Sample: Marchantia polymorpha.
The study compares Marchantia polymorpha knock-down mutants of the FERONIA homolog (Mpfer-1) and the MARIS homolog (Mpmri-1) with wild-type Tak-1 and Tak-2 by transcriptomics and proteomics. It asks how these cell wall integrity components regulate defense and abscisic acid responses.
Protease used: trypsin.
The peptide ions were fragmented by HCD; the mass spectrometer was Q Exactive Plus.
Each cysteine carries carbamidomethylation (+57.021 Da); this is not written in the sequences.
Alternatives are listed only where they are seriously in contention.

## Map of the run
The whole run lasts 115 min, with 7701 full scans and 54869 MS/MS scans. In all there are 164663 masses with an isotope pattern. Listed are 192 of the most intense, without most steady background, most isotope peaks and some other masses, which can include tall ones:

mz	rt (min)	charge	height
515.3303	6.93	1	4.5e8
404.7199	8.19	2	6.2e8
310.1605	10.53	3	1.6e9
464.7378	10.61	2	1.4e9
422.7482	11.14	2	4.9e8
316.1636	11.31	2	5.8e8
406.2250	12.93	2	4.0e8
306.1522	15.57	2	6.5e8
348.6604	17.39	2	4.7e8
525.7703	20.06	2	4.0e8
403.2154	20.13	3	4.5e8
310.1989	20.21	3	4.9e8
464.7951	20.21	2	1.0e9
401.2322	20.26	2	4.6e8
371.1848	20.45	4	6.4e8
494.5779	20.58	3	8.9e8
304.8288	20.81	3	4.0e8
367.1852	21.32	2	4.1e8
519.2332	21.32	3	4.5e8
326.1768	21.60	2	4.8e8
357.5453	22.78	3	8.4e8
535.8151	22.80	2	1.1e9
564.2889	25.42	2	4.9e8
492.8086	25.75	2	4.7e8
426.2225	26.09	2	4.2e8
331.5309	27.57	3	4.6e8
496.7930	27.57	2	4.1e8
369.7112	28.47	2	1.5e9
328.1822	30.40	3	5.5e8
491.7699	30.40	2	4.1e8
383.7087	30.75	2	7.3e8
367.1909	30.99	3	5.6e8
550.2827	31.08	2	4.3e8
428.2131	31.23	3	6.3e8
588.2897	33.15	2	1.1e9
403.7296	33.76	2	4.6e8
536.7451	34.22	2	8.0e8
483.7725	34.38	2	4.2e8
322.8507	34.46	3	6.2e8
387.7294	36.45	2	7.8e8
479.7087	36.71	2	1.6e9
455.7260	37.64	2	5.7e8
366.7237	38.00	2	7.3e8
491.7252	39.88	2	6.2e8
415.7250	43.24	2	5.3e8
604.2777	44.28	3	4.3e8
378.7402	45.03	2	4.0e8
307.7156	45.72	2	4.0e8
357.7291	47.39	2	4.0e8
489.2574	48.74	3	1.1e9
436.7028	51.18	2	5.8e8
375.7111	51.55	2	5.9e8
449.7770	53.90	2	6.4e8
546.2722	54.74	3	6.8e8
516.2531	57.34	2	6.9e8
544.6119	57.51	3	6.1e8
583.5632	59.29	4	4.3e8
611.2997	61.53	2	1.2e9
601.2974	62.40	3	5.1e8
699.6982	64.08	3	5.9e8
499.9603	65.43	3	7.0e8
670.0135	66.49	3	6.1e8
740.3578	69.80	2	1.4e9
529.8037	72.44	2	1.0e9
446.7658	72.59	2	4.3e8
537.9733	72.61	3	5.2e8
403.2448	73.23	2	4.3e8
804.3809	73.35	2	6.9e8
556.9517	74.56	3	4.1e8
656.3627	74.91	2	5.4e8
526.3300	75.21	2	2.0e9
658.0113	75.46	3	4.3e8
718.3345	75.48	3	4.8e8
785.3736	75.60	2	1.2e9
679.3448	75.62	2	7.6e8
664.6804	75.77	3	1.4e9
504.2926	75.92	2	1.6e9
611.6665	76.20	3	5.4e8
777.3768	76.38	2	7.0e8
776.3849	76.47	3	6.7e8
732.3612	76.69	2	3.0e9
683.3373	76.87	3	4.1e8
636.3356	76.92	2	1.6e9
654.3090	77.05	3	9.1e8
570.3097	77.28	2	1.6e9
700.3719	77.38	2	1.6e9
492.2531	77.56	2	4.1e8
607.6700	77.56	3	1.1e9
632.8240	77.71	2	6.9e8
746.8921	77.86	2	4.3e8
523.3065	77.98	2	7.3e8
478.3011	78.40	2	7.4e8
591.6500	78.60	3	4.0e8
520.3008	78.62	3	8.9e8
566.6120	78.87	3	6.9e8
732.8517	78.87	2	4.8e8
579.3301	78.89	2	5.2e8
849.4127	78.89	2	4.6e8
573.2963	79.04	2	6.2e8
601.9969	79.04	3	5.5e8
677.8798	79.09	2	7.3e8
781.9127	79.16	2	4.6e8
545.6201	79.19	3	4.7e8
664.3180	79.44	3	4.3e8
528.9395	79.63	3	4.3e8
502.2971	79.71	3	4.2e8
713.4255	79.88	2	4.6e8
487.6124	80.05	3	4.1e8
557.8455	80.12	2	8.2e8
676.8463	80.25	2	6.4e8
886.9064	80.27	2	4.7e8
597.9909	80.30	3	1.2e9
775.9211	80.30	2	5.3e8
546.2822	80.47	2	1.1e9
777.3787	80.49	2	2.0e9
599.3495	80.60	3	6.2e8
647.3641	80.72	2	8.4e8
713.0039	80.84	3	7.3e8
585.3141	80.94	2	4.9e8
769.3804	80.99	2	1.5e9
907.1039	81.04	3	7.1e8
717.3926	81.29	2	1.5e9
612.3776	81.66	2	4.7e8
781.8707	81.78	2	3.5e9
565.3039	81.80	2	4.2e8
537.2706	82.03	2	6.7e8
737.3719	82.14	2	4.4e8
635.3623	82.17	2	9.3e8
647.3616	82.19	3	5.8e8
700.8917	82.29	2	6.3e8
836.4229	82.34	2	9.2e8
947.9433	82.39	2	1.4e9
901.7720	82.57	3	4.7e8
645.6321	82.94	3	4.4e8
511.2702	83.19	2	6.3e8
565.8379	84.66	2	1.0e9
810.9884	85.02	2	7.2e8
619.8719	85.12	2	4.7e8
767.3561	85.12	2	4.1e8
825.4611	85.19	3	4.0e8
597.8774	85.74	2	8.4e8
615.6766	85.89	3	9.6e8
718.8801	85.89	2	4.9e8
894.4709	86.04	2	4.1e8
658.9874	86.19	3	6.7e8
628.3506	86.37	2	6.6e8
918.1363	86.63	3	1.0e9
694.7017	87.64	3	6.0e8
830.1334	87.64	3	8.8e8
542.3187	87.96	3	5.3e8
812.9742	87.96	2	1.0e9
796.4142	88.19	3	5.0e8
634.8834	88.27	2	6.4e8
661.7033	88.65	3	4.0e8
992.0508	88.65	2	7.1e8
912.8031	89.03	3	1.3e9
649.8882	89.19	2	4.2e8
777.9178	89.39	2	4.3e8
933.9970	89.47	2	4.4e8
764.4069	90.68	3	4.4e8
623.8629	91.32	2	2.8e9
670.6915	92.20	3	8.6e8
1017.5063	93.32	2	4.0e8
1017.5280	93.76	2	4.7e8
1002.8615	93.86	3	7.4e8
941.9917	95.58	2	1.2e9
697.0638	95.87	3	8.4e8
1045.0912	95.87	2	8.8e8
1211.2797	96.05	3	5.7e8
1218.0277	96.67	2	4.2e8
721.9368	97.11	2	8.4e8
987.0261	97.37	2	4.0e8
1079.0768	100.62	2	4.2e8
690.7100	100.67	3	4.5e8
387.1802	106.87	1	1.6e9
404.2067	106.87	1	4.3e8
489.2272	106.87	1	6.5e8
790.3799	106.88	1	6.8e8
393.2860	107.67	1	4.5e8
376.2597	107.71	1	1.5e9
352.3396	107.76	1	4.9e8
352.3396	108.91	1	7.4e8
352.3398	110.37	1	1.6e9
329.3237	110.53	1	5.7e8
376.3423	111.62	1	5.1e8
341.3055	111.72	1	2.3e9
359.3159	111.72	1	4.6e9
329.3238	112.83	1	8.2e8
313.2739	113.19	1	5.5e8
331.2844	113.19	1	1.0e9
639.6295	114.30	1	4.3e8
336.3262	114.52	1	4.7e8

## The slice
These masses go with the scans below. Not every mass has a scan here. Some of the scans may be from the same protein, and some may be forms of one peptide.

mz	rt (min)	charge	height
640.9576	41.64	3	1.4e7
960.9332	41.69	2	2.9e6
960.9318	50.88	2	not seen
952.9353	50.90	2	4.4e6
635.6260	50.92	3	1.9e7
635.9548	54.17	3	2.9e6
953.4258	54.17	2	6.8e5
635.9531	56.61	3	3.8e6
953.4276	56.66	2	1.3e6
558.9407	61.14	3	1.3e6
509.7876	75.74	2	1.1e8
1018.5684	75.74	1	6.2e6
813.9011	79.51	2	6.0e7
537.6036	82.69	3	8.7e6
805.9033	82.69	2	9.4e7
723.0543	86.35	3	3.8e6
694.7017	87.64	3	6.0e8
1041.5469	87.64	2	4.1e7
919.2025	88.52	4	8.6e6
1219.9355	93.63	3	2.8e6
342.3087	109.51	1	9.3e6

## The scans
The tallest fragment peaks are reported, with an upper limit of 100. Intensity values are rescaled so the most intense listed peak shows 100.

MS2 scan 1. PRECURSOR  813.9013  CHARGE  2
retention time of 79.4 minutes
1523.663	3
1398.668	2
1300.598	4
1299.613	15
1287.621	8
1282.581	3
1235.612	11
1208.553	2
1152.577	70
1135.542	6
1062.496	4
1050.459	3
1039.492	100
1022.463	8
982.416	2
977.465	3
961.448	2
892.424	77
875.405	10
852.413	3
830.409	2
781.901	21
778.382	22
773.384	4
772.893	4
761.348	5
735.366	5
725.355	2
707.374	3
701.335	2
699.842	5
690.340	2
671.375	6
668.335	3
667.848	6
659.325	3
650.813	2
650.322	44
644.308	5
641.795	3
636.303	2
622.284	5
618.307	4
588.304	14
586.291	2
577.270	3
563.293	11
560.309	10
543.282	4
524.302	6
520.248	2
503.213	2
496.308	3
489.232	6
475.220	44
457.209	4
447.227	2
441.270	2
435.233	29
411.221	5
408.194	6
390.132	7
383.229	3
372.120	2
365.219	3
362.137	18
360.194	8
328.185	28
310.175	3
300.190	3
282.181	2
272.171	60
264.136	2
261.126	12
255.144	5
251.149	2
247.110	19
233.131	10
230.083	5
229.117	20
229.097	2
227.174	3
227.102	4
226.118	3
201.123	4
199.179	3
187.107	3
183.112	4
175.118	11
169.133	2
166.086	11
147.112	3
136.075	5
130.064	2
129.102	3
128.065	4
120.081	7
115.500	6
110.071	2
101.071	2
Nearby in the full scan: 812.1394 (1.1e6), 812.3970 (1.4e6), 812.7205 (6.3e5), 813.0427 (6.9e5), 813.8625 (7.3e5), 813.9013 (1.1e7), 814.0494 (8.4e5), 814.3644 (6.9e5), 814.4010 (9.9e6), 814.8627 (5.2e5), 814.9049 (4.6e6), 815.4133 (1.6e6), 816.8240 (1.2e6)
Assignments:
immonium Q: 101.07
immonium F: 120.08
immonium Y: 136.08
y1: 175.12
a2: 201.12
b2: 229.12
M[+15.9949]L-CO internal: 233.13
VM[+15.9949] internal: 247.11
y2-NH3: 255.14
M[+15.9949]L internal: 261.13
y2: 272.17
a3: 300.19
b3-H2O: 310.18
b3: 328.19
VM[+15.9949]L internal: 360.19
DVM[+15.9949] internal: 362.14
M[+15.9949]LF internal: 408.19
b4-CH4SO: 411.22
y3: 435.23
a4: 447.23
b4-H2O: 457.21
b4: 475.22
y8^2: 520.25
b5-CH4SO: 524.30
a5: 560.31
y4: 563.29
b5: 588.30
y10-NH3^2: 641.80
y5: 650.32
y11-CH4SO^2: 667.85
b6-CH4SO: 671.38
y11^2: 699.84
a6: 707.37
b6: 735.37
y6-NH3: 761.35
y6: 778.38
prec-CH4SO^2: 781.90
y7-NH3: 875.41
y7: 892.42
b8: 977.47
y8-NH3: 1022.46
y8: 1039.49
y9-NH3: 1135.54
y9: 1152.58
y10-CH4SO: 1235.61
y10-NH3: 1282.58
y10: 1299.61
y11: 1398.67
Likeliest peptide: LDVM[+15.9949]LFNQSQYPR, probability 99%
Protein: UTP--glucose-1-phosphate uridylyltransferase (AXG93_267s1180, A0A176VMI2)

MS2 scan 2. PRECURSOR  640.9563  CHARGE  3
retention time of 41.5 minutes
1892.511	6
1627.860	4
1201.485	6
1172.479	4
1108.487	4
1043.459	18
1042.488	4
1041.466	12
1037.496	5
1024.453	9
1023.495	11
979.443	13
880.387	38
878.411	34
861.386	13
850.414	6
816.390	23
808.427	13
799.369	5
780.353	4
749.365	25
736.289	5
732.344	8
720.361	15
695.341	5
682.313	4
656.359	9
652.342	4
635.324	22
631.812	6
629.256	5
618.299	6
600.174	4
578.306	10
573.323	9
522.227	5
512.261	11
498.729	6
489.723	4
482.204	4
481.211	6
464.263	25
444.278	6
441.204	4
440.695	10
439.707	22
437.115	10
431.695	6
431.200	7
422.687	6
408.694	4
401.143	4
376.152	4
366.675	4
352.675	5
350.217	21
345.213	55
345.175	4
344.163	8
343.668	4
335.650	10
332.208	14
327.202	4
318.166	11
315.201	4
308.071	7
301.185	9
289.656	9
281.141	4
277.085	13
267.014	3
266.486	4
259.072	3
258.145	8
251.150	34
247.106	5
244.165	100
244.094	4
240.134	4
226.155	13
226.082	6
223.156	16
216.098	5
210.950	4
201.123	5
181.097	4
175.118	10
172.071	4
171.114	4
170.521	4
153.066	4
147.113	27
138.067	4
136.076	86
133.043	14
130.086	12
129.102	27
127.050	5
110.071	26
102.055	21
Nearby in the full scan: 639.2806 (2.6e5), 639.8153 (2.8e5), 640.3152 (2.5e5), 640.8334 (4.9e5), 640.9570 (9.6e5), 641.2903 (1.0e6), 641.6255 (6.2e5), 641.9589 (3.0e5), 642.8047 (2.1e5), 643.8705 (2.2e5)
Assignments:
immonium E: 102.06
immonium H: 110.07
y1-H2O: 129.10
y1-NH3: 130.09
immonium C(cam): 133.04
immonium Y: 136.08
y1: 147.11
NG internal: 172.07
VT internal: 201.12
NE-CO internal: 216.10
a2: 223.16
NE-H2O internal: 226.08
y2-H2O: 226.16
NE internal: 244.09
y2: 244.17
b2: 251.15
M[+15.9949]E-H2O internal: 259.07
M[+15.9949]E internal: 277.09
b5-NH3^2: 281.14
b5^2: 289.66
CM[+15.9949] internal: 308.07
b6^2: 318.17
y3-H2O: 327.20
b3-H2O: 332.21
y3: 345.21
b3: 350.22
b7-NH3^2: 366.68
M[+15.9949]EV internal: 376.15
b8-NH3^2: 431.20
y7-H2O^2: 431.70
CM[+15.9949]E internal: 437.12
b8^2: 439.71
y7^2: 440.70
y4: 444.28
b4: 464.26
y8^2: 522.23
y5: 573.32
b5: 578.31
EYCM[+15.9949] internal: 600.17
b6-NH3: 618.30
b6: 635.32
y6-CH4SO: 656.36
y6: 720.36
b7-NH3: 732.34
b7: 749.37
y7-CH4SO: 816.39
a8: 850.41
b8-NH3: 861.39
b8: 878.41
y7: 880.39
b9-NH3: 1024.45
b9: 1041.47
y8: 1043.46
y9: 1172.48
b10: 1201.49
Likeliest peptide: HLVNNGNEYCM[+15.9949]EVTPK, probability 99%
Protein: UTP--glucose-1-phosphate uridylyltransferase (AXG93_267s1180, A0A176VMI2)

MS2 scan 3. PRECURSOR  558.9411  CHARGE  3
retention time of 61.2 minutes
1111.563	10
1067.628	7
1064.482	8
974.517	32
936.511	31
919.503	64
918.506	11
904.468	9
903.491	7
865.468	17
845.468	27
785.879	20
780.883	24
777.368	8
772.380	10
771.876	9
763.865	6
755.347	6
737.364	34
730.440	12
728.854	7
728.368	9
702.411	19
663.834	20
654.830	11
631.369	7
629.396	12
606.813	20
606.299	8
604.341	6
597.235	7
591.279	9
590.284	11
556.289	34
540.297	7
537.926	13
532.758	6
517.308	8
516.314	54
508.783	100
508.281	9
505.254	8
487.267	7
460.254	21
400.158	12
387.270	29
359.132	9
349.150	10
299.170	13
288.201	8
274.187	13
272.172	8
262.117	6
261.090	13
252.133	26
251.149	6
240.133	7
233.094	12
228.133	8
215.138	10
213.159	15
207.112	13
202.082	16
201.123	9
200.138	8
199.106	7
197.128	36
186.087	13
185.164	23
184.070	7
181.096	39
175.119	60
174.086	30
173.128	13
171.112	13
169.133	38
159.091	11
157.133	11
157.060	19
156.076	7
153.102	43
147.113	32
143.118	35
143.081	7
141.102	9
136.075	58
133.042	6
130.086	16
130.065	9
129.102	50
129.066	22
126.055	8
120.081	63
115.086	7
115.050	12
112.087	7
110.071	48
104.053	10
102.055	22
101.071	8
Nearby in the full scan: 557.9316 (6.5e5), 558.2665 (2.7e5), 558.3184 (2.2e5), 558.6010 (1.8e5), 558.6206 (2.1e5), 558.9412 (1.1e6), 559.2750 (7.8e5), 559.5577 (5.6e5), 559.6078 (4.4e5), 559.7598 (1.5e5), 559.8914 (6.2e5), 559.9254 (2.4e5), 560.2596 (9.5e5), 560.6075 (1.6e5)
Assignments:
immonium E: 102.06
immonium H: 110.07
immonium R-NH3: 112.09
immonium F: 120.08
a2: 174.09
y1: 175.12
b2-H2O: 184.07
b2: 202.08
y2: 274.19
b3: 349.15
y3: 387.27
y4: 516.31
y9^2: 556.29
y10^2: 606.81
y5: 629.40
y11-H2O^2: 654.83
y11^2: 663.83
y12-H2O^2: 728.37
y12-NH3^2: 728.85
y6: 730.44
y12^2: 737.36
y13-H2O^2: 771.88
y13-H2O^2 M+1: 772.38
y13^2: 780.88
y7: 845.47
y8: 974.52
y9: 1111.56
Likeliest peptide: NSFNTHEDTLEIVR, probability 99%
Protein: UTP--glucose-1-phosphate uridylyltransferase (AXG93_267s1180, A0A176VMI2)

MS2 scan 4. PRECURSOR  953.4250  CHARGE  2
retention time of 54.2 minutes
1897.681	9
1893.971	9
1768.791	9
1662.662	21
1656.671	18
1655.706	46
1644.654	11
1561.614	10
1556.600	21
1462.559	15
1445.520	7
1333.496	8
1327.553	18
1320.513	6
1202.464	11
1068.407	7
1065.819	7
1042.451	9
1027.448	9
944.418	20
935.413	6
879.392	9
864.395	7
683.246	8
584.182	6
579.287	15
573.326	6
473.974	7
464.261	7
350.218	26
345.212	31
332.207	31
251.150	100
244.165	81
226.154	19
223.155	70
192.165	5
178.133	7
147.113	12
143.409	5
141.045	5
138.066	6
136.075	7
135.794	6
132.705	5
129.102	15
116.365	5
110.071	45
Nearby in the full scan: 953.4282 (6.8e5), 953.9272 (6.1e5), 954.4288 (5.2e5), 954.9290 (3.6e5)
Against scan 2, the neutral mass is about 15.01 Da lighter. The peaks in common include that scan's b2, b3, b4, y1, y2, y3 and y5.
Assignments:
immonium H: 110.07
y1-H2O: 129.10
immonium Y: 136.08
y1: 147.11
a2: 223.16
y2-H2O: 226.15
y2: 244.17
b2: 251.15
b3-H2O: 332.21
y3: 345.21
b3: 350.22
b4: 464.26
y5: 573.33
b5: 579.29
EYCM internal: 584.18
y7: 864.40
b8: 879.39
prec-H2O^2: 944.42
y8: 1027.45
b9: 1042.45
y11: 1327.55
b12-NH3: 1445.52
b12: 1462.56
b13: 1561.61
b14-H2O: 1644.65
y14: 1655.71
b14: 1662.66
y15: 1768.79
Likeliest peptide: HLVNN[+0.9840]GNEYCMEVTPK, probability 99%
Protein: UTP--glucose-1-phosphate uridylyltransferase (AXG93_267s1180, A0A176VMI2)

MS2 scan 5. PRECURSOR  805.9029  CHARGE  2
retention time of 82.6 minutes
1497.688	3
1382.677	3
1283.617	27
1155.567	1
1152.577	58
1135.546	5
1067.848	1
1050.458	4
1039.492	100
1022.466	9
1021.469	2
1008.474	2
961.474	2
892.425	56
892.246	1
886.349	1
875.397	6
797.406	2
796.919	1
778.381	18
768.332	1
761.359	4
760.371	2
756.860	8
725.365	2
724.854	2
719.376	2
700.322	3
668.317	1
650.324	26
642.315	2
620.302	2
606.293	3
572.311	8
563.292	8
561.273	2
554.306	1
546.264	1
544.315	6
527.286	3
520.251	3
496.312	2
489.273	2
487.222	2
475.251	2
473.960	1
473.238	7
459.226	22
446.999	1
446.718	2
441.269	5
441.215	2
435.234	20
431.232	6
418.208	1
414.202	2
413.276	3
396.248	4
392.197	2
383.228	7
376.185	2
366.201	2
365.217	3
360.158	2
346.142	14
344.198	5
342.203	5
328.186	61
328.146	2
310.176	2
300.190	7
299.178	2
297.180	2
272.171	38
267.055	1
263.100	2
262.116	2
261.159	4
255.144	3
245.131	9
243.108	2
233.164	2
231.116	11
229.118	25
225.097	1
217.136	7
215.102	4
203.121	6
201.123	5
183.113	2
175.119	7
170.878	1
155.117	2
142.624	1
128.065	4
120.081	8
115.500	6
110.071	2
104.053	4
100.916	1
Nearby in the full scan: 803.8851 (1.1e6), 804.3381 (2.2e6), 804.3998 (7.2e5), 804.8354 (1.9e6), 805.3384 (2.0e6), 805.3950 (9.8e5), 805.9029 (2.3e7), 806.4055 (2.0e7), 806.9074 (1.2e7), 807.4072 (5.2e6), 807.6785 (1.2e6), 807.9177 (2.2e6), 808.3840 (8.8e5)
Relative to scan 1, the neutral mass is about 16.00 Da lighter. The peaks in common include scan 1's y3, y4, y5, y6, y7, y8, y8^2 and y9. Moved by the same mass: that scan's b4 to 459.23, b5 to 572.31, b6 to 719.38, b8 to 961.47, y10 to 1283.62.
Assignments:
immonium M: 104.05
immonium F: 120.08
y1: 175.12
a2: 201.12
VM-CO internal: 203.12
DV internal: 215.10
ML-CO internal: 217.14
b2: 229.12
VM internal: 231.12
LF-CO internal: 233.16
NQ internal: 243.11
ML internal: 245.13
y2-NH3: 255.14
LF internal: 261.16
FN internal: 262.12
y2: 272.17
a3: 300.19
b3-H2O: 310.18
b3: 328.19
VML internal: 344.20
DVM internal: 346.14
MLF internal: 392.20
y3-NH3: 418.21
a4: 431.23
y3: 435.23
b4-H2O: 441.22
y7^2: 446.72
b4: 459.23
y8^2: 520.25
a5: 544.32
y4-NH3: 546.26
y4: 563.29
b5: 572.31
y10^2: 642.32
y5: 650.32
b6: 719.38
y6-H2O: 760.37
y6-NH3: 761.36
y6: 778.38
y7-NH3: 875.40
y7: 892.43
b8: 961.47
y8-NH3: 1022.47
y8: 1039.49
y9-NH3: 1135.55
y9: 1152.58
y10: 1283.62
y11: 1382.68
Likeliest peptide: LDVMLFNQSQYPR, probability 99%
Protein: UTP--glucose-1-phosphate uridylyltransferase (AXG93_267s1180, A0A176VMI2)

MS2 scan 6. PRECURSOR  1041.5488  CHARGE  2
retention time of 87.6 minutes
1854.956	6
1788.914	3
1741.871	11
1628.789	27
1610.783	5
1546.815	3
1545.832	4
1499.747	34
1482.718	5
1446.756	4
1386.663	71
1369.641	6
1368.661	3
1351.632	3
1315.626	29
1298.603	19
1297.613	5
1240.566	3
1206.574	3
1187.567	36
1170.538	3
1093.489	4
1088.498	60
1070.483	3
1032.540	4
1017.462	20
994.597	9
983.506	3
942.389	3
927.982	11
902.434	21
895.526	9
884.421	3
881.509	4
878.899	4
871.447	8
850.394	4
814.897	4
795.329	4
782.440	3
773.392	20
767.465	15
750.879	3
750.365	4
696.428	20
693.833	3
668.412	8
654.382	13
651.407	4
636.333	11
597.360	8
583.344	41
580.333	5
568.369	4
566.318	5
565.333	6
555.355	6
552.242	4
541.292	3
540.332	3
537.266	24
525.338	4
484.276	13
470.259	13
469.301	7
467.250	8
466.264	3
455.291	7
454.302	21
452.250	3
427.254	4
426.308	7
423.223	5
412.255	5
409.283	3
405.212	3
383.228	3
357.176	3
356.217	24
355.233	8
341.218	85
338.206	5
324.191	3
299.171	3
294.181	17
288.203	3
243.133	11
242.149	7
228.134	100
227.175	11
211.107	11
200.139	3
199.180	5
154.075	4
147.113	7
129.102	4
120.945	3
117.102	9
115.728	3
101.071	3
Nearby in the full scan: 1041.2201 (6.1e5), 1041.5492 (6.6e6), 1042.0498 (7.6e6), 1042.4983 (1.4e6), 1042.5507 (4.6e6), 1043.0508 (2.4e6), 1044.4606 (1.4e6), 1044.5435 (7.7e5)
Assignments:
immonium Q: 101.07
y1-H2O: 129.10
y1: 147.11
LL-CO internal: 199.18
a2: 200.14
b2-NH3: 211.11
LL internal: 227.18
b2: 228.13
QL internal: 242.15
LE internal: 243.13
y2: 294.18
AQV internal: 299.17
b3-NH3: 324.19
LLE-H2O internal: 338.21
b3: 341.22
QLL internal: 355.23
LLE internal: 356.22
y3-H2O: 405.21
IAQV internal: 412.26
y3: 423.22
a4: 426.31
LEIA internal: 427.25
b4: 454.30
LLEI internal: 469.30
QLLE internal: 484.28
y4: 537.27
b5-H2O: 565.33
b5-NH3: 566.32
b5: 583.34
y5: 636.33
y12^2: 693.83
b6: 696.43
b7: 767.47
y6: 773.39
y14^2: 814.90
y15^2: 871.45
y7-H2O: 884.42
b8: 895.53
y7: 902.43
y16^2: 927.98
y17-NH3^2: 983.51
b9: 994.60
y8: 1017.46
prec-H2O^2: 1032.54
y9-H2O: 1070.48
y9: 1088.50
y10-NH3: 1170.54
y10: 1187.57
y11-H2O: 1297.61
y11-NH3: 1298.60
y11: 1315.63
y12-H2O: 1368.66
y12-NH3: 1369.64
y12: 1386.66
b13: 1446.76
y13-NH3: 1482.72
y13: 1499.75
b14: 1545.83
y14-H2O: 1610.78
y14: 1628.79
y15: 1741.87
b16: 1788.91
y16: 1854.96
Likeliest peptide: VQLLEIAQVADEHVNEFK, probability 99%
Protein: UTP--glucose-1-phosphate uridylyltransferase (AXG93_267s1180, A0A176VMI2)

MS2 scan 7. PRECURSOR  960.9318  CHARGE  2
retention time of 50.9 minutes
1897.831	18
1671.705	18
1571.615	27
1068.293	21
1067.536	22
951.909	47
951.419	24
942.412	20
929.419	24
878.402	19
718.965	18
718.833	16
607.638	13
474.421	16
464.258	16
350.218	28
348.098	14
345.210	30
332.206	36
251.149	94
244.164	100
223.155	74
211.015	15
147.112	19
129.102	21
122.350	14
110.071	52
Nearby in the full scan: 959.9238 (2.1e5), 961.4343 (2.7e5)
The same neutral mass as scan 2, at another charge, but 9 min later. Recurring here: scan 2's b2, b3, b4, b8, y1, y2 and y3.
Assignments:
immonium H: 110.07
y1-H2O: 129.10
y1: 147.11
a2: 223.16
y2: 244.16
b2: 251.15
b3-H2O: 332.21
y3: 345.21
b3: 350.22
b4: 464.26
b8: 878.40
prec-H2O^2: 951.91
Likeliest peptide: HLVNNGNEYCM[+15.9949]EVTPK, probability 90%
Protein: UTP--glucose-1-phosphate uridylyltransferase (AXG93_267s1180, A0A176VMI2)

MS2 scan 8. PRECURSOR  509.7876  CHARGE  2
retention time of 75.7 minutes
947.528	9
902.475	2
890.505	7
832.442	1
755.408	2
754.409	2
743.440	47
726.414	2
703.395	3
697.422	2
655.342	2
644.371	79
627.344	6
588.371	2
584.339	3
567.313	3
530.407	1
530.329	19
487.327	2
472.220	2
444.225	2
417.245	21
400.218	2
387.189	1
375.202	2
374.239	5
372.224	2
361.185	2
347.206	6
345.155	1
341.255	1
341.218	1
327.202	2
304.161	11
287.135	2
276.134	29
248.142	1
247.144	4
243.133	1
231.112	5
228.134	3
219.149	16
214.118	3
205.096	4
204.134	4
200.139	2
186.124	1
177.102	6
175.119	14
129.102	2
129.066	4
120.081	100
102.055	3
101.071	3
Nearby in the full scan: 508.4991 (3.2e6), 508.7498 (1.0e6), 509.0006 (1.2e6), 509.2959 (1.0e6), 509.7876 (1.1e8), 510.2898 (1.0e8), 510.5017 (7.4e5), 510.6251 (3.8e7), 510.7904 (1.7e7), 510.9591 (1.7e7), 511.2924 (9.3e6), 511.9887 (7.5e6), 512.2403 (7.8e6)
Assignments:
a2: 101.07
immonium E: 102.06
immonium F: 120.08
b2: 129.07
y1: 175.12
GF-CO internal: 177.10
VN-CO internal: 186.12
NL-CO internal: 200.14
GF internal: 205.10
VN internal: 214.12
FV-CO internal: 219.15
NL internal: 228.13
IE internal: 243.13
FV internal: 247.14
a3: 248.14
b3: 276.13
y2-NH3: 287.14
y2: 304.16
VNL internal: 327.20
NLI internal: 341.22
a4: 347.21
FVN internal: 361.19
y6^2: 372.22
b4: 375.20
y3-NH3: 400.22
y3: 417.25
b5-NH3: 472.22
y4: 530.33
y5-NH3: 627.34
y5: 644.37
y6-NH3: 726.41
y6: 743.44
y7: 890.51
y8: 947.53
Likeliest peptide: AGFVNLIER, probability 99%
Protein: UTP--glucose-1-phosphate uridylyltransferase (AXG93_267s1180, A0A176VMI2)
Looks chimeric with: KLVENIEDTIGIGK (3+), giving y2 204.13, b3 341.26, y4 374.24, y5 487.33, b5 584.34, y6 588.37, b6 697.42, y7 703.40, y8 832.44

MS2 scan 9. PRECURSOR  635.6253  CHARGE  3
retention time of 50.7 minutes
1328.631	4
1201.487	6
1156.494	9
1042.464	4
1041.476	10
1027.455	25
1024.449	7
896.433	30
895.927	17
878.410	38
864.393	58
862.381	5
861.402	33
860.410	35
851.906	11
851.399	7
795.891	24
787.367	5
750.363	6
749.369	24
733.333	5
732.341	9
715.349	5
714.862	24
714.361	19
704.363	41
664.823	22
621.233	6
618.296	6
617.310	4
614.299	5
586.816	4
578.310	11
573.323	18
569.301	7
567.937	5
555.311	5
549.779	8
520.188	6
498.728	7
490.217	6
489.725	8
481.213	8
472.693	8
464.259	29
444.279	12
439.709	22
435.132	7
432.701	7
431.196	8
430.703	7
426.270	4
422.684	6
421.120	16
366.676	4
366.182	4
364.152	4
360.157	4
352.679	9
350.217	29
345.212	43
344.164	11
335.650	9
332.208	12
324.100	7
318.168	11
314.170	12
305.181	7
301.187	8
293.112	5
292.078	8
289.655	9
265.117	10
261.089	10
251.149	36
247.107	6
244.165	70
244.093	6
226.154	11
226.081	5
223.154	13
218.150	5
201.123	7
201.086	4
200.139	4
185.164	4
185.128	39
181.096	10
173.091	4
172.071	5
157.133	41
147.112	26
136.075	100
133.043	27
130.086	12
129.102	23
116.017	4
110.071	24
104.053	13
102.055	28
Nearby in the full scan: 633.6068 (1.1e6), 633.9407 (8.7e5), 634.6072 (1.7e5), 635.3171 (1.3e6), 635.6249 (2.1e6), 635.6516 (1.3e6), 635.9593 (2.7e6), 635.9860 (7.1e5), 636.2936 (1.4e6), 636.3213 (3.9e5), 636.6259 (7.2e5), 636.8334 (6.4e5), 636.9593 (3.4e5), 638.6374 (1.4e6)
Compared with scan 4, the neutral mass is about 0.98 Da lighter. Recurring here: scan 4's b3, b4, y1, y2, y3, y5, y7 and y8. Moved by the same mass: that scan's b8 to 878.41, b9 to 1041.48.
Assignments:
immonium E: 102.06
immonium M: 104.05
immonium H: 110.07
y1-H2O: 129.10
y1-NH3: 130.09
immonium C(cam): 133.04
immonium Y: 136.08
y1: 147.11
NG internal: 172.07
VT internal: 201.12
a2: 223.15
NE-H2O internal: 226.08
y2-H2O: 226.15
NE internal: 244.09
y2: 244.17
b2: 251.15
ME internal: 261.09
EY-CO internal: 265.12
b5^2: 289.66
CM internal: 292.08
EY internal: 293.11
b6^2: 318.17
YC internal: 324.10
b3-H2O: 332.21
y3: 345.21
b3: 350.22
MEV internal: 360.16
b7-H2O^2: 366.18
b7-NH3^2: 366.68
CME internal: 421.12
y4-H2O: 426.27
b8-H2O^2: 430.70
b8-NH3^2: 431.20
y7^2: 432.70
b8^2: 439.71
y4: 444.28
b4: 464.26
CMEV internal: 520.19
y5-H2O: 555.31
y5: 573.32
b6-H2O: 617.31
b6-NH3: 618.30
y6: 704.36
b7-NH3: 732.34
b7: 749.37
y7: 864.39
b8: 878.41
b9-NH3: 1024.45
y8: 1027.46
b9: 1041.48
y9: 1156.49
Likeliest peptide: HLVNNGNEYCMEVTPK, probability 99%
Protein: UTP--glucose-1-phosphate uridylyltransferase (AXG93_267s1180, A0A176VMI2)

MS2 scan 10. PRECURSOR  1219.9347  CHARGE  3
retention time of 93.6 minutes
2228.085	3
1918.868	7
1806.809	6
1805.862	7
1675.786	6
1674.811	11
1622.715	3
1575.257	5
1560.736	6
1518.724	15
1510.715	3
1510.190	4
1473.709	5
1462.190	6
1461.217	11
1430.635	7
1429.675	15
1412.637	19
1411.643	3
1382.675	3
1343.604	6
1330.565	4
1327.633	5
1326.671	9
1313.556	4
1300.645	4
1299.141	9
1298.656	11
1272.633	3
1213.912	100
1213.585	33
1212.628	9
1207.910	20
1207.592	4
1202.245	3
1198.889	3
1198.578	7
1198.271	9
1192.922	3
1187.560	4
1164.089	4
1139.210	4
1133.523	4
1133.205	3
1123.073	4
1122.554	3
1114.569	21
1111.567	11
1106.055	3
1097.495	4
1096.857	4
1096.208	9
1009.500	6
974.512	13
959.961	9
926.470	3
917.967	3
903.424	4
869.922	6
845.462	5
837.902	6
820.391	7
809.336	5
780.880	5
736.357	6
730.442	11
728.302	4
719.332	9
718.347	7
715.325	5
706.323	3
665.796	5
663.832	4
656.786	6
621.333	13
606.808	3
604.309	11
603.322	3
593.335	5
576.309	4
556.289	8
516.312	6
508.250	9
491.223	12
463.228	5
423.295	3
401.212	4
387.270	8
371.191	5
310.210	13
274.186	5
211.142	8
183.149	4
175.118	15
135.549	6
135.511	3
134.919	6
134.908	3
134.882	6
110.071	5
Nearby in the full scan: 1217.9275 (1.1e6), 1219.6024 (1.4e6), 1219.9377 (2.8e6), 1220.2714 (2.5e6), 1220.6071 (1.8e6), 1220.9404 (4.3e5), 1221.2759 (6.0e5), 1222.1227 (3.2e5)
Assignments:
immonium H: 110.07
y1: 175.12
PL-CO internal: 183.15
PL internal: 211.14
y2: 274.19
VPL internal: 310.21
b3: 371.19
y3: 387.27
PLVL internal: 423.30
b4-NH3: 491.22
b4: 508.25
y4: 516.31
y9^2: 556.29
a5: 593.34
b5-H2O: 603.32
b5-NH3: 604.31
y10^2: 606.81
b5: 621.33
b12-H2O^2: 656.79
y11^2: 663.83
b12^2: 665.80
b13-H2O^2: 706.32
b13^2: 715.33
b6-H2O: 718.35
b6-NH3: 719.33
y6: 730.44
b6: 736.36
y13^2: 780.88
b15^2: 820.39
y14^2: 837.90
y7: 845.46
b16^2: 869.92
y15^2: 903.42
b17-NH3^2: 917.97
b17^2: 926.47
y16^2: 959.96
y8: 974.51
y17^2: 1009.50
b10-NH3: 1097.50
y19-NH3^2: 1106.06
y9: 1111.57
y19^2: 1114.57
y30^3: 1139.21
y20^2: 1164.09
y10: 1212.63
prec-H2O^3: 1213.59
prec-NH3^3: 1213.91
y23^2: 1300.65
b12-NH3: 1313.56
y11: 1326.67
b12: 1330.57
b13-H2O: 1411.64
b13-NH3: 1412.64
b13: 1429.68
y26^2: 1461.22
y12: 1473.71
y27-NH3^2: 1510.19
y27^2: 1518.72
y13: 1560.74
y28^2: 1575.26
y14: 1674.81
y15: 1805.86
Likeliest peptide: QIEHLN[+0.9840]GTYGSEVPLVLMNSFNTHEDTLEIVR at M+1, probability 90%
Protein: UTP--glucose-1-phosphate uridylyltransferase (AXG93_267s1180, A0A176VMI2)

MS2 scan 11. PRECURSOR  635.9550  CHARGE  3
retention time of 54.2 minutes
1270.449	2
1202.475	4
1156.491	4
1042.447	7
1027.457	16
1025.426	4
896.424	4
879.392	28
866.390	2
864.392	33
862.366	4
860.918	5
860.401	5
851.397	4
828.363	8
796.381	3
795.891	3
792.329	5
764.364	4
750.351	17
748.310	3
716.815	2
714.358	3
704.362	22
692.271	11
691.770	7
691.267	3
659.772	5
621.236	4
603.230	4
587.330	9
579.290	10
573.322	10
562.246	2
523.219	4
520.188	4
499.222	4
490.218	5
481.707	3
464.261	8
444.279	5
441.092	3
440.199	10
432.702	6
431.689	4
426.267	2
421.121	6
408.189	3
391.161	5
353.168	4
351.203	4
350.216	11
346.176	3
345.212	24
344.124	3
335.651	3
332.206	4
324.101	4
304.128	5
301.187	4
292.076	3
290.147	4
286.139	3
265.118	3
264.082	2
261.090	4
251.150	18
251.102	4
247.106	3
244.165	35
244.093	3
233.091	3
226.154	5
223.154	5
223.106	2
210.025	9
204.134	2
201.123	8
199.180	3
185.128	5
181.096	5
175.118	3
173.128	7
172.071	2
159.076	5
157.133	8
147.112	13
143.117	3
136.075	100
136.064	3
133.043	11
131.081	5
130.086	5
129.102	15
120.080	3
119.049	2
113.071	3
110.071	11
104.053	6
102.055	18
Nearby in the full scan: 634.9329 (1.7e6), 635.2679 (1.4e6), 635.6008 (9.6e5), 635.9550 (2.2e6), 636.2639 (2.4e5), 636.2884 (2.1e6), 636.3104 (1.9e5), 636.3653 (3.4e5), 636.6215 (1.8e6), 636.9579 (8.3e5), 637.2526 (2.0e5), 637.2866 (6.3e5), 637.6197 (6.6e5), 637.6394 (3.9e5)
Same neutral mass as scan 4, at another charge and at about the same time. Recurring here: that scan's b8, b9, y1, y2, y3, y5, y7 and y8.
Assignments:
immonium E: 102.06
immonium M: 104.05
immonium H: 110.07
y1-H2O: 129.10
y1-NH3: 130.09
immonium C(cam): 133.04
immonium Y: 136.08
y1: 147.11
GN internal: 172.07
VT-CO internal: 173.13
VT internal: 201.12
a2: 223.15
y2-H2O: 226.15
NE internal: 244.09
y2: 244.17
b2: 251.15
ME internal: 261.09
CM-CO internal: 264.08
b5^2: 290.15
CM internal: 292.08
YC internal: 324.10
b3-H2O: 332.21
y3: 345.21
b3: 350.22
CME internal: 421.12
y4-H2O: 426.27
b8-NH3^2: 431.69
y7^2: 432.70
b8^2: 440.20
y4: 444.28
b4: 464.26
CMEV internal: 520.19
y5: 573.32
b5: 579.29
y6: 704.36
b7: 750.35
a8: 851.40
b8-NH3: 862.37
y7: 864.39
b8: 879.39
b9-NH3: 1025.43
y8: 1027.46
b9: 1042.45
y9: 1156.49
b10: 1202.48
Likeliest peptide: HLVNN[+0.9840]GNEYCMEVTPK, probability 98%
Protein: UTP--glucose-1-phosphate uridylyltransferase (AXG93_267s1180, A0A176VMI2)

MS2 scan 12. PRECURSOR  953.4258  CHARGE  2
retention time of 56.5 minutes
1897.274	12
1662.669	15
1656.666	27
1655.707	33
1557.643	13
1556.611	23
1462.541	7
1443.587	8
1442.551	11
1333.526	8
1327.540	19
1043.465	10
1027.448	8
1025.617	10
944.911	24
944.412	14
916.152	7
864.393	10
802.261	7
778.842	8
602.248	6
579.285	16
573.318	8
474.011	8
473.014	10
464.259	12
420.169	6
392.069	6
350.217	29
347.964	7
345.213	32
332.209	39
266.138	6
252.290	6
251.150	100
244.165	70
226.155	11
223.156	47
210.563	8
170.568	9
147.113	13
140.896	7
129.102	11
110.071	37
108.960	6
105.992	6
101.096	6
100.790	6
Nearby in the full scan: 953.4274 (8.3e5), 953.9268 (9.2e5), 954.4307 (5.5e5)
Same precursor as scan 4, but 2 min later. Recurring here: scan 4's y1, y2, y3, y5, y7, y8, y11 and y14.
Assignments:
immonium H: 110.07
y1-H2O: 129.10
y1: 147.11
a2: 223.16
y2-H2O: 226.16
y2: 244.17
b2: 251.15
b3-H2O: 332.21
y3: 345.21
b3: 350.22
b4: 464.26
y5: 573.32
b5: 579.29
y7: 864.39
prec-H2O^2: 944.41
prec-NH3^2: 944.91
y8: 1027.45
y11: 1327.54
b11: 1333.53
y13: 1556.61
y14: 1655.71
b14: 1662.67
Likeliest peptide: HLVNN[+0.9840]GNEYCMEVTPK, probability 99%
Protein: UTP--glucose-1-phosphate uridylyltransferase (AXG93_267s1180, A0A176VMI2)

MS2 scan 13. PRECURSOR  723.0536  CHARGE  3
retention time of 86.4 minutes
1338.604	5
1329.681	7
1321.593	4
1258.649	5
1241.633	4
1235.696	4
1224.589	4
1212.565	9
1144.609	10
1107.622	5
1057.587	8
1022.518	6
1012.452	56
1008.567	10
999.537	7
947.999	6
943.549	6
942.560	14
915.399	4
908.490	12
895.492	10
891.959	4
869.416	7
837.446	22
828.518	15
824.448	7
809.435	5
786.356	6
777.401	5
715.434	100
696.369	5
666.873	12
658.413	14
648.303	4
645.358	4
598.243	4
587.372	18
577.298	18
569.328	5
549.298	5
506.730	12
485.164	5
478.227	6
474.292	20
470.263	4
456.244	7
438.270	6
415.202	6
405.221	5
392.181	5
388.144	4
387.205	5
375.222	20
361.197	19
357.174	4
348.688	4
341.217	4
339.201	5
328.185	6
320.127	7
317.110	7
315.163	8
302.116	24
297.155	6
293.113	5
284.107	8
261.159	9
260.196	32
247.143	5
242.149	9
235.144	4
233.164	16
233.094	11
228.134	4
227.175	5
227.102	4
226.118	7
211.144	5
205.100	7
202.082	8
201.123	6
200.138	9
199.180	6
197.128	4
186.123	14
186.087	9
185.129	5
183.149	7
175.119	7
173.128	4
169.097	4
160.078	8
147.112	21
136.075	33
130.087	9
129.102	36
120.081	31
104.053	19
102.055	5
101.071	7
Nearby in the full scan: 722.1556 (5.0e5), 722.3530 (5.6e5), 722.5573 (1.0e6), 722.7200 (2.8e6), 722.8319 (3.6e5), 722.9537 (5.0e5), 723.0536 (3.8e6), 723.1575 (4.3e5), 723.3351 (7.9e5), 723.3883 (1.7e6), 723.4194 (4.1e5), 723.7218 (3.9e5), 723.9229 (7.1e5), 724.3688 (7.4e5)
Assignments:
immonium E: 102.06
immonium F: 120.08
y1-H2O: 129.10
y1-NH3: 130.09
immonium Y: 136.08
y1: 147.11
b2-NH3: 169.10
IA internal: 185.13
AN internal: 186.09
b2: 186.12
NL-CO internal: 200.14
NS internal: 202.08
NL internal: 228.13
FI-CO internal: 233.16
LGA internal: 242.15
VF internal: 247.14
y2: 260.20
FI internal: 261.16
EY internal: 293.11
b3-H2O: 297.16
b3: 315.16
NSD internal: 317.11
IVD internal: 328.19
GAIV internal: 341.22
y3: 375.22
ANSD internal: 388.14
EYV internal: 392.18
y4: 474.29
b4: 478.23
a5: 549.30
b5: 577.30
y5: 587.37
y6: 658.41
y7: 715.43
y8: 828.52
b7: 837.45
b8: 908.49
y9: 942.56
b9: 1022.52
y10: 1057.59
y11: 1144.61
b11: 1224.59
y12-NH3: 1241.63
y12: 1258.65
b12-NH3: 1321.59
y13: 1329.68
Likeliest peptide: GKEYVFIANSDNLGAIVDLK at M+1, probability 99%
Protein: UTP--glucose-1-phosphate uridylyltransferase (AXG93_267s1180, A0A176VMI2)

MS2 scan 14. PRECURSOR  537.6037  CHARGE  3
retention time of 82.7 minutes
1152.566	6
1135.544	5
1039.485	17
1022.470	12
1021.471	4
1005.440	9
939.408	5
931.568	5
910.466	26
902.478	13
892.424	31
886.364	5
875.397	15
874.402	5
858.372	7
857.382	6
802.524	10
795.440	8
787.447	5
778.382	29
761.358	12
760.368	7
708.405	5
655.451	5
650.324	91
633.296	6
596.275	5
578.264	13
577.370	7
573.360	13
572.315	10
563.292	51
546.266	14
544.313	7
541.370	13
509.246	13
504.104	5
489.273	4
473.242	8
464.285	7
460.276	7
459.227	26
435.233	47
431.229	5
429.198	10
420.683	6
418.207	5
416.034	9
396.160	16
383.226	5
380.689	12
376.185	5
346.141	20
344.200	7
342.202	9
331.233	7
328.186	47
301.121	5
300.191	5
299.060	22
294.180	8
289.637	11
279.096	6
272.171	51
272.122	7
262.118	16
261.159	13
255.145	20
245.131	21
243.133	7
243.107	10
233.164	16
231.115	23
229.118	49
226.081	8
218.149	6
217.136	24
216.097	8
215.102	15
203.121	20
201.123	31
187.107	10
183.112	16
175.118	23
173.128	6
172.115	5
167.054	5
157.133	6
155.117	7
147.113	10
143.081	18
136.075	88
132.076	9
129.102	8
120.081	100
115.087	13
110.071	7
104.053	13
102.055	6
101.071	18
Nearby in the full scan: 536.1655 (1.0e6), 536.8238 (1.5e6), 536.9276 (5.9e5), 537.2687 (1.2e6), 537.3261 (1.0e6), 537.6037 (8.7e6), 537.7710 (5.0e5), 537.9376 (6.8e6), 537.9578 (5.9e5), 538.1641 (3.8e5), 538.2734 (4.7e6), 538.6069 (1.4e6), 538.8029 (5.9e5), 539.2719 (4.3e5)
Same neutral mass as scan 5, in a different charge state and at about the same time. The peaks in common include that scan's y2, y3, y4, y5, y6, y7, y8 and y9.
Assignments:
immonium Q: 101.07
immonium M: 104.05
immonium F: 120.08
immonium Y: 136.08
y1: 175.12
DV-CO internal: 187.11
a2: 201.12
VM-CO internal: 203.12
DV internal: 215.10
QS internal: 216.10
ML-CO internal: 217.14
b2: 229.12
VM internal: 231.12
LF-CO internal: 233.16
NQ internal: 243.11
ML internal: 245.13
y2-NH3: 255.15
LF internal: 261.16
FN internal: 262.12
y2: 272.17
a3: 300.19
b3: 328.19
VML internal: 344.20
DVM internal: 346.14
y6-H2O^2: 380.69
y3-NH3: 418.21
a4: 431.23
y3: 435.23
b4: 459.23
a5: 544.31
y4-NH3: 546.27
y4: 563.29
b5: 572.32
y5-NH3: 633.30
y5: 650.32
y6-H2O: 760.37
y6-NH3: 761.36
y6: 778.38
y7-NH3: 875.40
y7: 892.42
y8-NH3: 1022.47
y8: 1039.49
y9-NH3: 1135.54
y9: 1152.57
Likeliest peptide: LDVMLFNQSQYPR, probability 99%
Protein: UTP--glucose-1-phosphate uridylyltransferase (AXG93_267s1180, A0A176VMI2)
Looks chimeric with: HSGNISLDDVIEIAK (3+), giving y1 147.11, y2 218.15, y3 331.23, b4 396.16, y4 460.28, b5 509.25, y5 573.36, b6 596.28, y8 902.48, b9 939.41

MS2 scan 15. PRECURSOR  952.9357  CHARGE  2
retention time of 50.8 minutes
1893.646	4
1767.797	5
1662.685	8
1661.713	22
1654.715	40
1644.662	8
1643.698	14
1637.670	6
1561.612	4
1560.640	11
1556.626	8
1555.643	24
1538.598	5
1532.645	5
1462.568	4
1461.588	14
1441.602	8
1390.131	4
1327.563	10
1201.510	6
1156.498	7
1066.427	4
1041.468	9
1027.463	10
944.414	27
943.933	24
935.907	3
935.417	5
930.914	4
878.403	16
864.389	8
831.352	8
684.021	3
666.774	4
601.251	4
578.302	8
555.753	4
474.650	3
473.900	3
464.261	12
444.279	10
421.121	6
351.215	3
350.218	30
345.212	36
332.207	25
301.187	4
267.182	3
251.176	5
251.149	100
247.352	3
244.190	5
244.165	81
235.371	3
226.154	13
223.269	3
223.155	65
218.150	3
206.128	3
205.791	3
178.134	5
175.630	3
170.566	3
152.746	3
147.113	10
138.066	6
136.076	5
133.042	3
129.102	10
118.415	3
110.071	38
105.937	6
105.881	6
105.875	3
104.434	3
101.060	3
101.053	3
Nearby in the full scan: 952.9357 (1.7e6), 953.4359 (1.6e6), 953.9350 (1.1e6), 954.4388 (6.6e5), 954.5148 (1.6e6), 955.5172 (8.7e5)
Same neutral mass as scan 9, in a different charge state and at about the same time. Shared peaks include scan 9's b9, y1, y2, y3, y4, y7, y8 and y9.
Assignments:
immonium H: 110.07
y1-H2O: 129.10
immonium C(cam): 133.04
immonium Y: 136.08
y1: 147.11
a2: 223.16
y2-H2O: 226.15
y2: 244.17
b2: 251.15
b3-H2O: 332.21
y3: 345.21
b3: 350.22
CME internal: 421.12
y4: 444.28
b4: 464.26
b5: 578.30
b10^2: 601.25
b11^2: 666.77
b14^2: 831.35
y7: 864.39
b8: 878.40
prec-H2O^2: 943.93
prec-NH3^2: 944.41
y8: 1027.46
b9: 1041.47
y9: 1156.50
b10: 1201.51
y11: 1327.56
y12: 1441.60
b12: 1461.59
y13: 1555.64
b13: 1560.64
b14-H2O: 1643.70
b14-NH3: 1644.66
y14: 1654.72
b14: 1661.71
y15: 1767.80
Likeliest peptide: HLVNNGNEYCMEVTPK, probability 99%
Protein: UTP--glucose-1-phosphate uridylyltransferase (AXG93_267s1180, A0A176VMI2)

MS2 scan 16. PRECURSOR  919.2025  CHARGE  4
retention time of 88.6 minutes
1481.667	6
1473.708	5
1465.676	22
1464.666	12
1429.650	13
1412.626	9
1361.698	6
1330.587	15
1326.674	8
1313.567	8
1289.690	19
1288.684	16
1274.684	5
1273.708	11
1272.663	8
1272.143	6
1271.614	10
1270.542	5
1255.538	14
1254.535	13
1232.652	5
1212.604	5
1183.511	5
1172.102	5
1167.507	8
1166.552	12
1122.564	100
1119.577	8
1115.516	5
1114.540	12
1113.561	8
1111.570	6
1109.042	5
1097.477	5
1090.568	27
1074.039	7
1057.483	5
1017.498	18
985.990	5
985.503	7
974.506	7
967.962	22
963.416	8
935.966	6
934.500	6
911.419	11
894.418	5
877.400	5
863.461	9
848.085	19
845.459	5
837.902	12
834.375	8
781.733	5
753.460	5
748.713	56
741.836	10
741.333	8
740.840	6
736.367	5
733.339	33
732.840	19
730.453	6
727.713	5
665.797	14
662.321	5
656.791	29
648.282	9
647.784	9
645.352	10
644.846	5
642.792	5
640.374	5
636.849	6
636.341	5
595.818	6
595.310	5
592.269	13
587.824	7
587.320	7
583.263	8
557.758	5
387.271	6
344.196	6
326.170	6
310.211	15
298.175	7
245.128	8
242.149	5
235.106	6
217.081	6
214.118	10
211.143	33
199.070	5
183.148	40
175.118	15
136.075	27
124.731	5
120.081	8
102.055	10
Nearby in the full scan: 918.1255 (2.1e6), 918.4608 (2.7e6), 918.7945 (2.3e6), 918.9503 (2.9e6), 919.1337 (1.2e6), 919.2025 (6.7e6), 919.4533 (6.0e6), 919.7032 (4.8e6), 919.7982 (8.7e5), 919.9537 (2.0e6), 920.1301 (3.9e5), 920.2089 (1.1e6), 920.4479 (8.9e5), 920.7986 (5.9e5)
Assignments:
immonium E: 102.06
immonium F: 120.08
immonium Y: 136.08
y1: 175.12
PL-CO internal: 183.15
SE-H2O internal: 199.07
PL internal: 211.14
SE internal: 217.08
SF internal: 235.11
b2: 242.15
VPL internal: 310.21
EVP internal: 326.17
y3: 387.27
b10^2: 557.76
b11-H2O^2: 592.27
b12-H2O^2: 656.79
b12^2: 665.80
y6: 730.45
b6: 736.37
y19^3: 748.71
y20^3: 781.73
y14^2: 837.90
y7: 845.46
b8-NH3: 877.40
b8: 894.42
y15^2: 911.42
y16-CH4SO^2: 935.97
y16^2: 967.96
y8: 974.51
y17-CH4SO^2: 985.50
y17^2: 1017.50
b9: 1057.48
y18^2: 1074.04
y19-CH4SO^2: 1090.57
b10-NH3: 1097.48
y9: 1111.57
y19-H2O^2: 1113.56
y19^2: 1122.56
y20^2: 1172.10
y10: 1212.60
y22-NH3^2: 1271.61
b12-NH3: 1313.57
y11: 1326.67
b12: 1330.59
b13-NH3: 1412.63
b13: 1429.65
y12: 1473.71
Likeliest peptide: QIEHLN[+0.9840]GTYGSEVPLVLM[+15.9949]NSFNTHEDTLEIVR at M+1, probability 90%
Protein: UTP--glucose-1-phosphate uridylyltransferase (AXG93_267s1180, A0A176VMI2)

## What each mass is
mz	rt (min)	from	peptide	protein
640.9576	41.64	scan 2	HLVNNGNEYCM[+15.9949]EVTPK	UTP--glucose-1-phosphate uridylyltransferase (A0A176VMI2)
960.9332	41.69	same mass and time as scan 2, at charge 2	HLVNNGNEYCM[+15.9949]EVTPK	UTP--glucose-1-phosphate uridylyltransferase (A0A176VMI2)
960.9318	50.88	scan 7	HLVNNGNEYCM[+15.9949]EVTPK	UTP--glucose-1-phosphate uridylyltransferase (A0A176VMI2)
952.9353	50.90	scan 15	HLVNNGNEYCMEVTPK	UTP--glucose-1-phosphate uridylyltransferase (A0A176VMI2)
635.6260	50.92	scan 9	HLVNNGNEYCMEVTPK	UTP--glucose-1-phosphate uridylyltransferase (A0A176VMI2)
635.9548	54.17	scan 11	HLVNN[+0.9840]GNEYCMEVTPK	UTP--glucose-1-phosphate uridylyltransferase (A0A176VMI2)
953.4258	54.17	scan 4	HLVNN[+0.9840]GNEYCMEVTPK	UTP--glucose-1-phosphate uridylyltransferase (A0A176VMI2)
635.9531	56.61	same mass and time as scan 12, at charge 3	HLVNN[+0.9840]GNEYCMEVTPK	UTP--glucose-1-phosphate uridylyltransferase (A0A176VMI2)
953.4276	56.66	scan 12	HLVNN[+0.9840]GNEYCMEVTPK	UTP--glucose-1-phosphate uridylyltransferase (A0A176VMI2)
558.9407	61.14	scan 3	NSFNTHEDTLEIVR	UTP--glucose-1-phosphate uridylyltransferase (A0A176VMI2)
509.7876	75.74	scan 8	AGFVNLIER	UTP--glucose-1-phosphate uridylyltransferase (A0A176VMI2)
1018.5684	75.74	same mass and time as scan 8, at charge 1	AGFVNLIER	UTP--glucose-1-phosphate uridylyltransferase (A0A176VMI2)
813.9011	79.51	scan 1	LDVM[+15.9949]LFNQSQYPR	UTP--glucose-1-phosphate uridylyltransferase (A0A176VMI2)
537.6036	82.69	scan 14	LDVMLFNQSQYPR	UTP--glucose-1-phosphate uridylyltransferase (A0A176VMI2)
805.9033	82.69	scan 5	LDVMLFNQSQYPR	UTP--glucose-1-phosphate uridylyltransferase (A0A176VMI2)
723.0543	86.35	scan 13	GKEYVFIANSDNLGAIVDLK at M+1	UTP--glucose-1-phosphate uridylyltransferase (A0A176VMI2)
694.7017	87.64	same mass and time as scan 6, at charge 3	VQLLEIAQVADEHVNEFK	UTP--glucose-1-phosphate uridylyltransferase (A0A176VMI2)
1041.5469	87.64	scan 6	VQLLEIAQVADEHVNEFK	UTP--glucose-1-phosphate uridylyltransferase (A0A176VMI2)
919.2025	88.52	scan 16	QIEHLN[+0.9840]GTYGSEVPLVLM[+15.9949]NSFNTHEDTLEIVR at M+1	UTP--glucose-1-phosphate uridylyltransferase (A0A176VMI2)
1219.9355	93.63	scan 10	QIEHLN[+0.9840]GTYGSEVPLVLMNSFNTHEDTLEIVR at M+1	UTP--glucose-1-phosphate uridylyltransferase (A0A176VMI2)
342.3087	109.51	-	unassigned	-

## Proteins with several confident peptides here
- Scans 1, 2, 3, 4, 5, 6, 7, 8, 9, 10, 11, 12, 13, 14, 15 and 16: 7 peptides of UTP--glucose-1-phosphate uridylyltransferase (AXG93_267s1180, A0A176VMI2). These scans cover residues 32-40, 122-153, 160-172, 217-236, 240-255 and 272-289 of its 476 residues.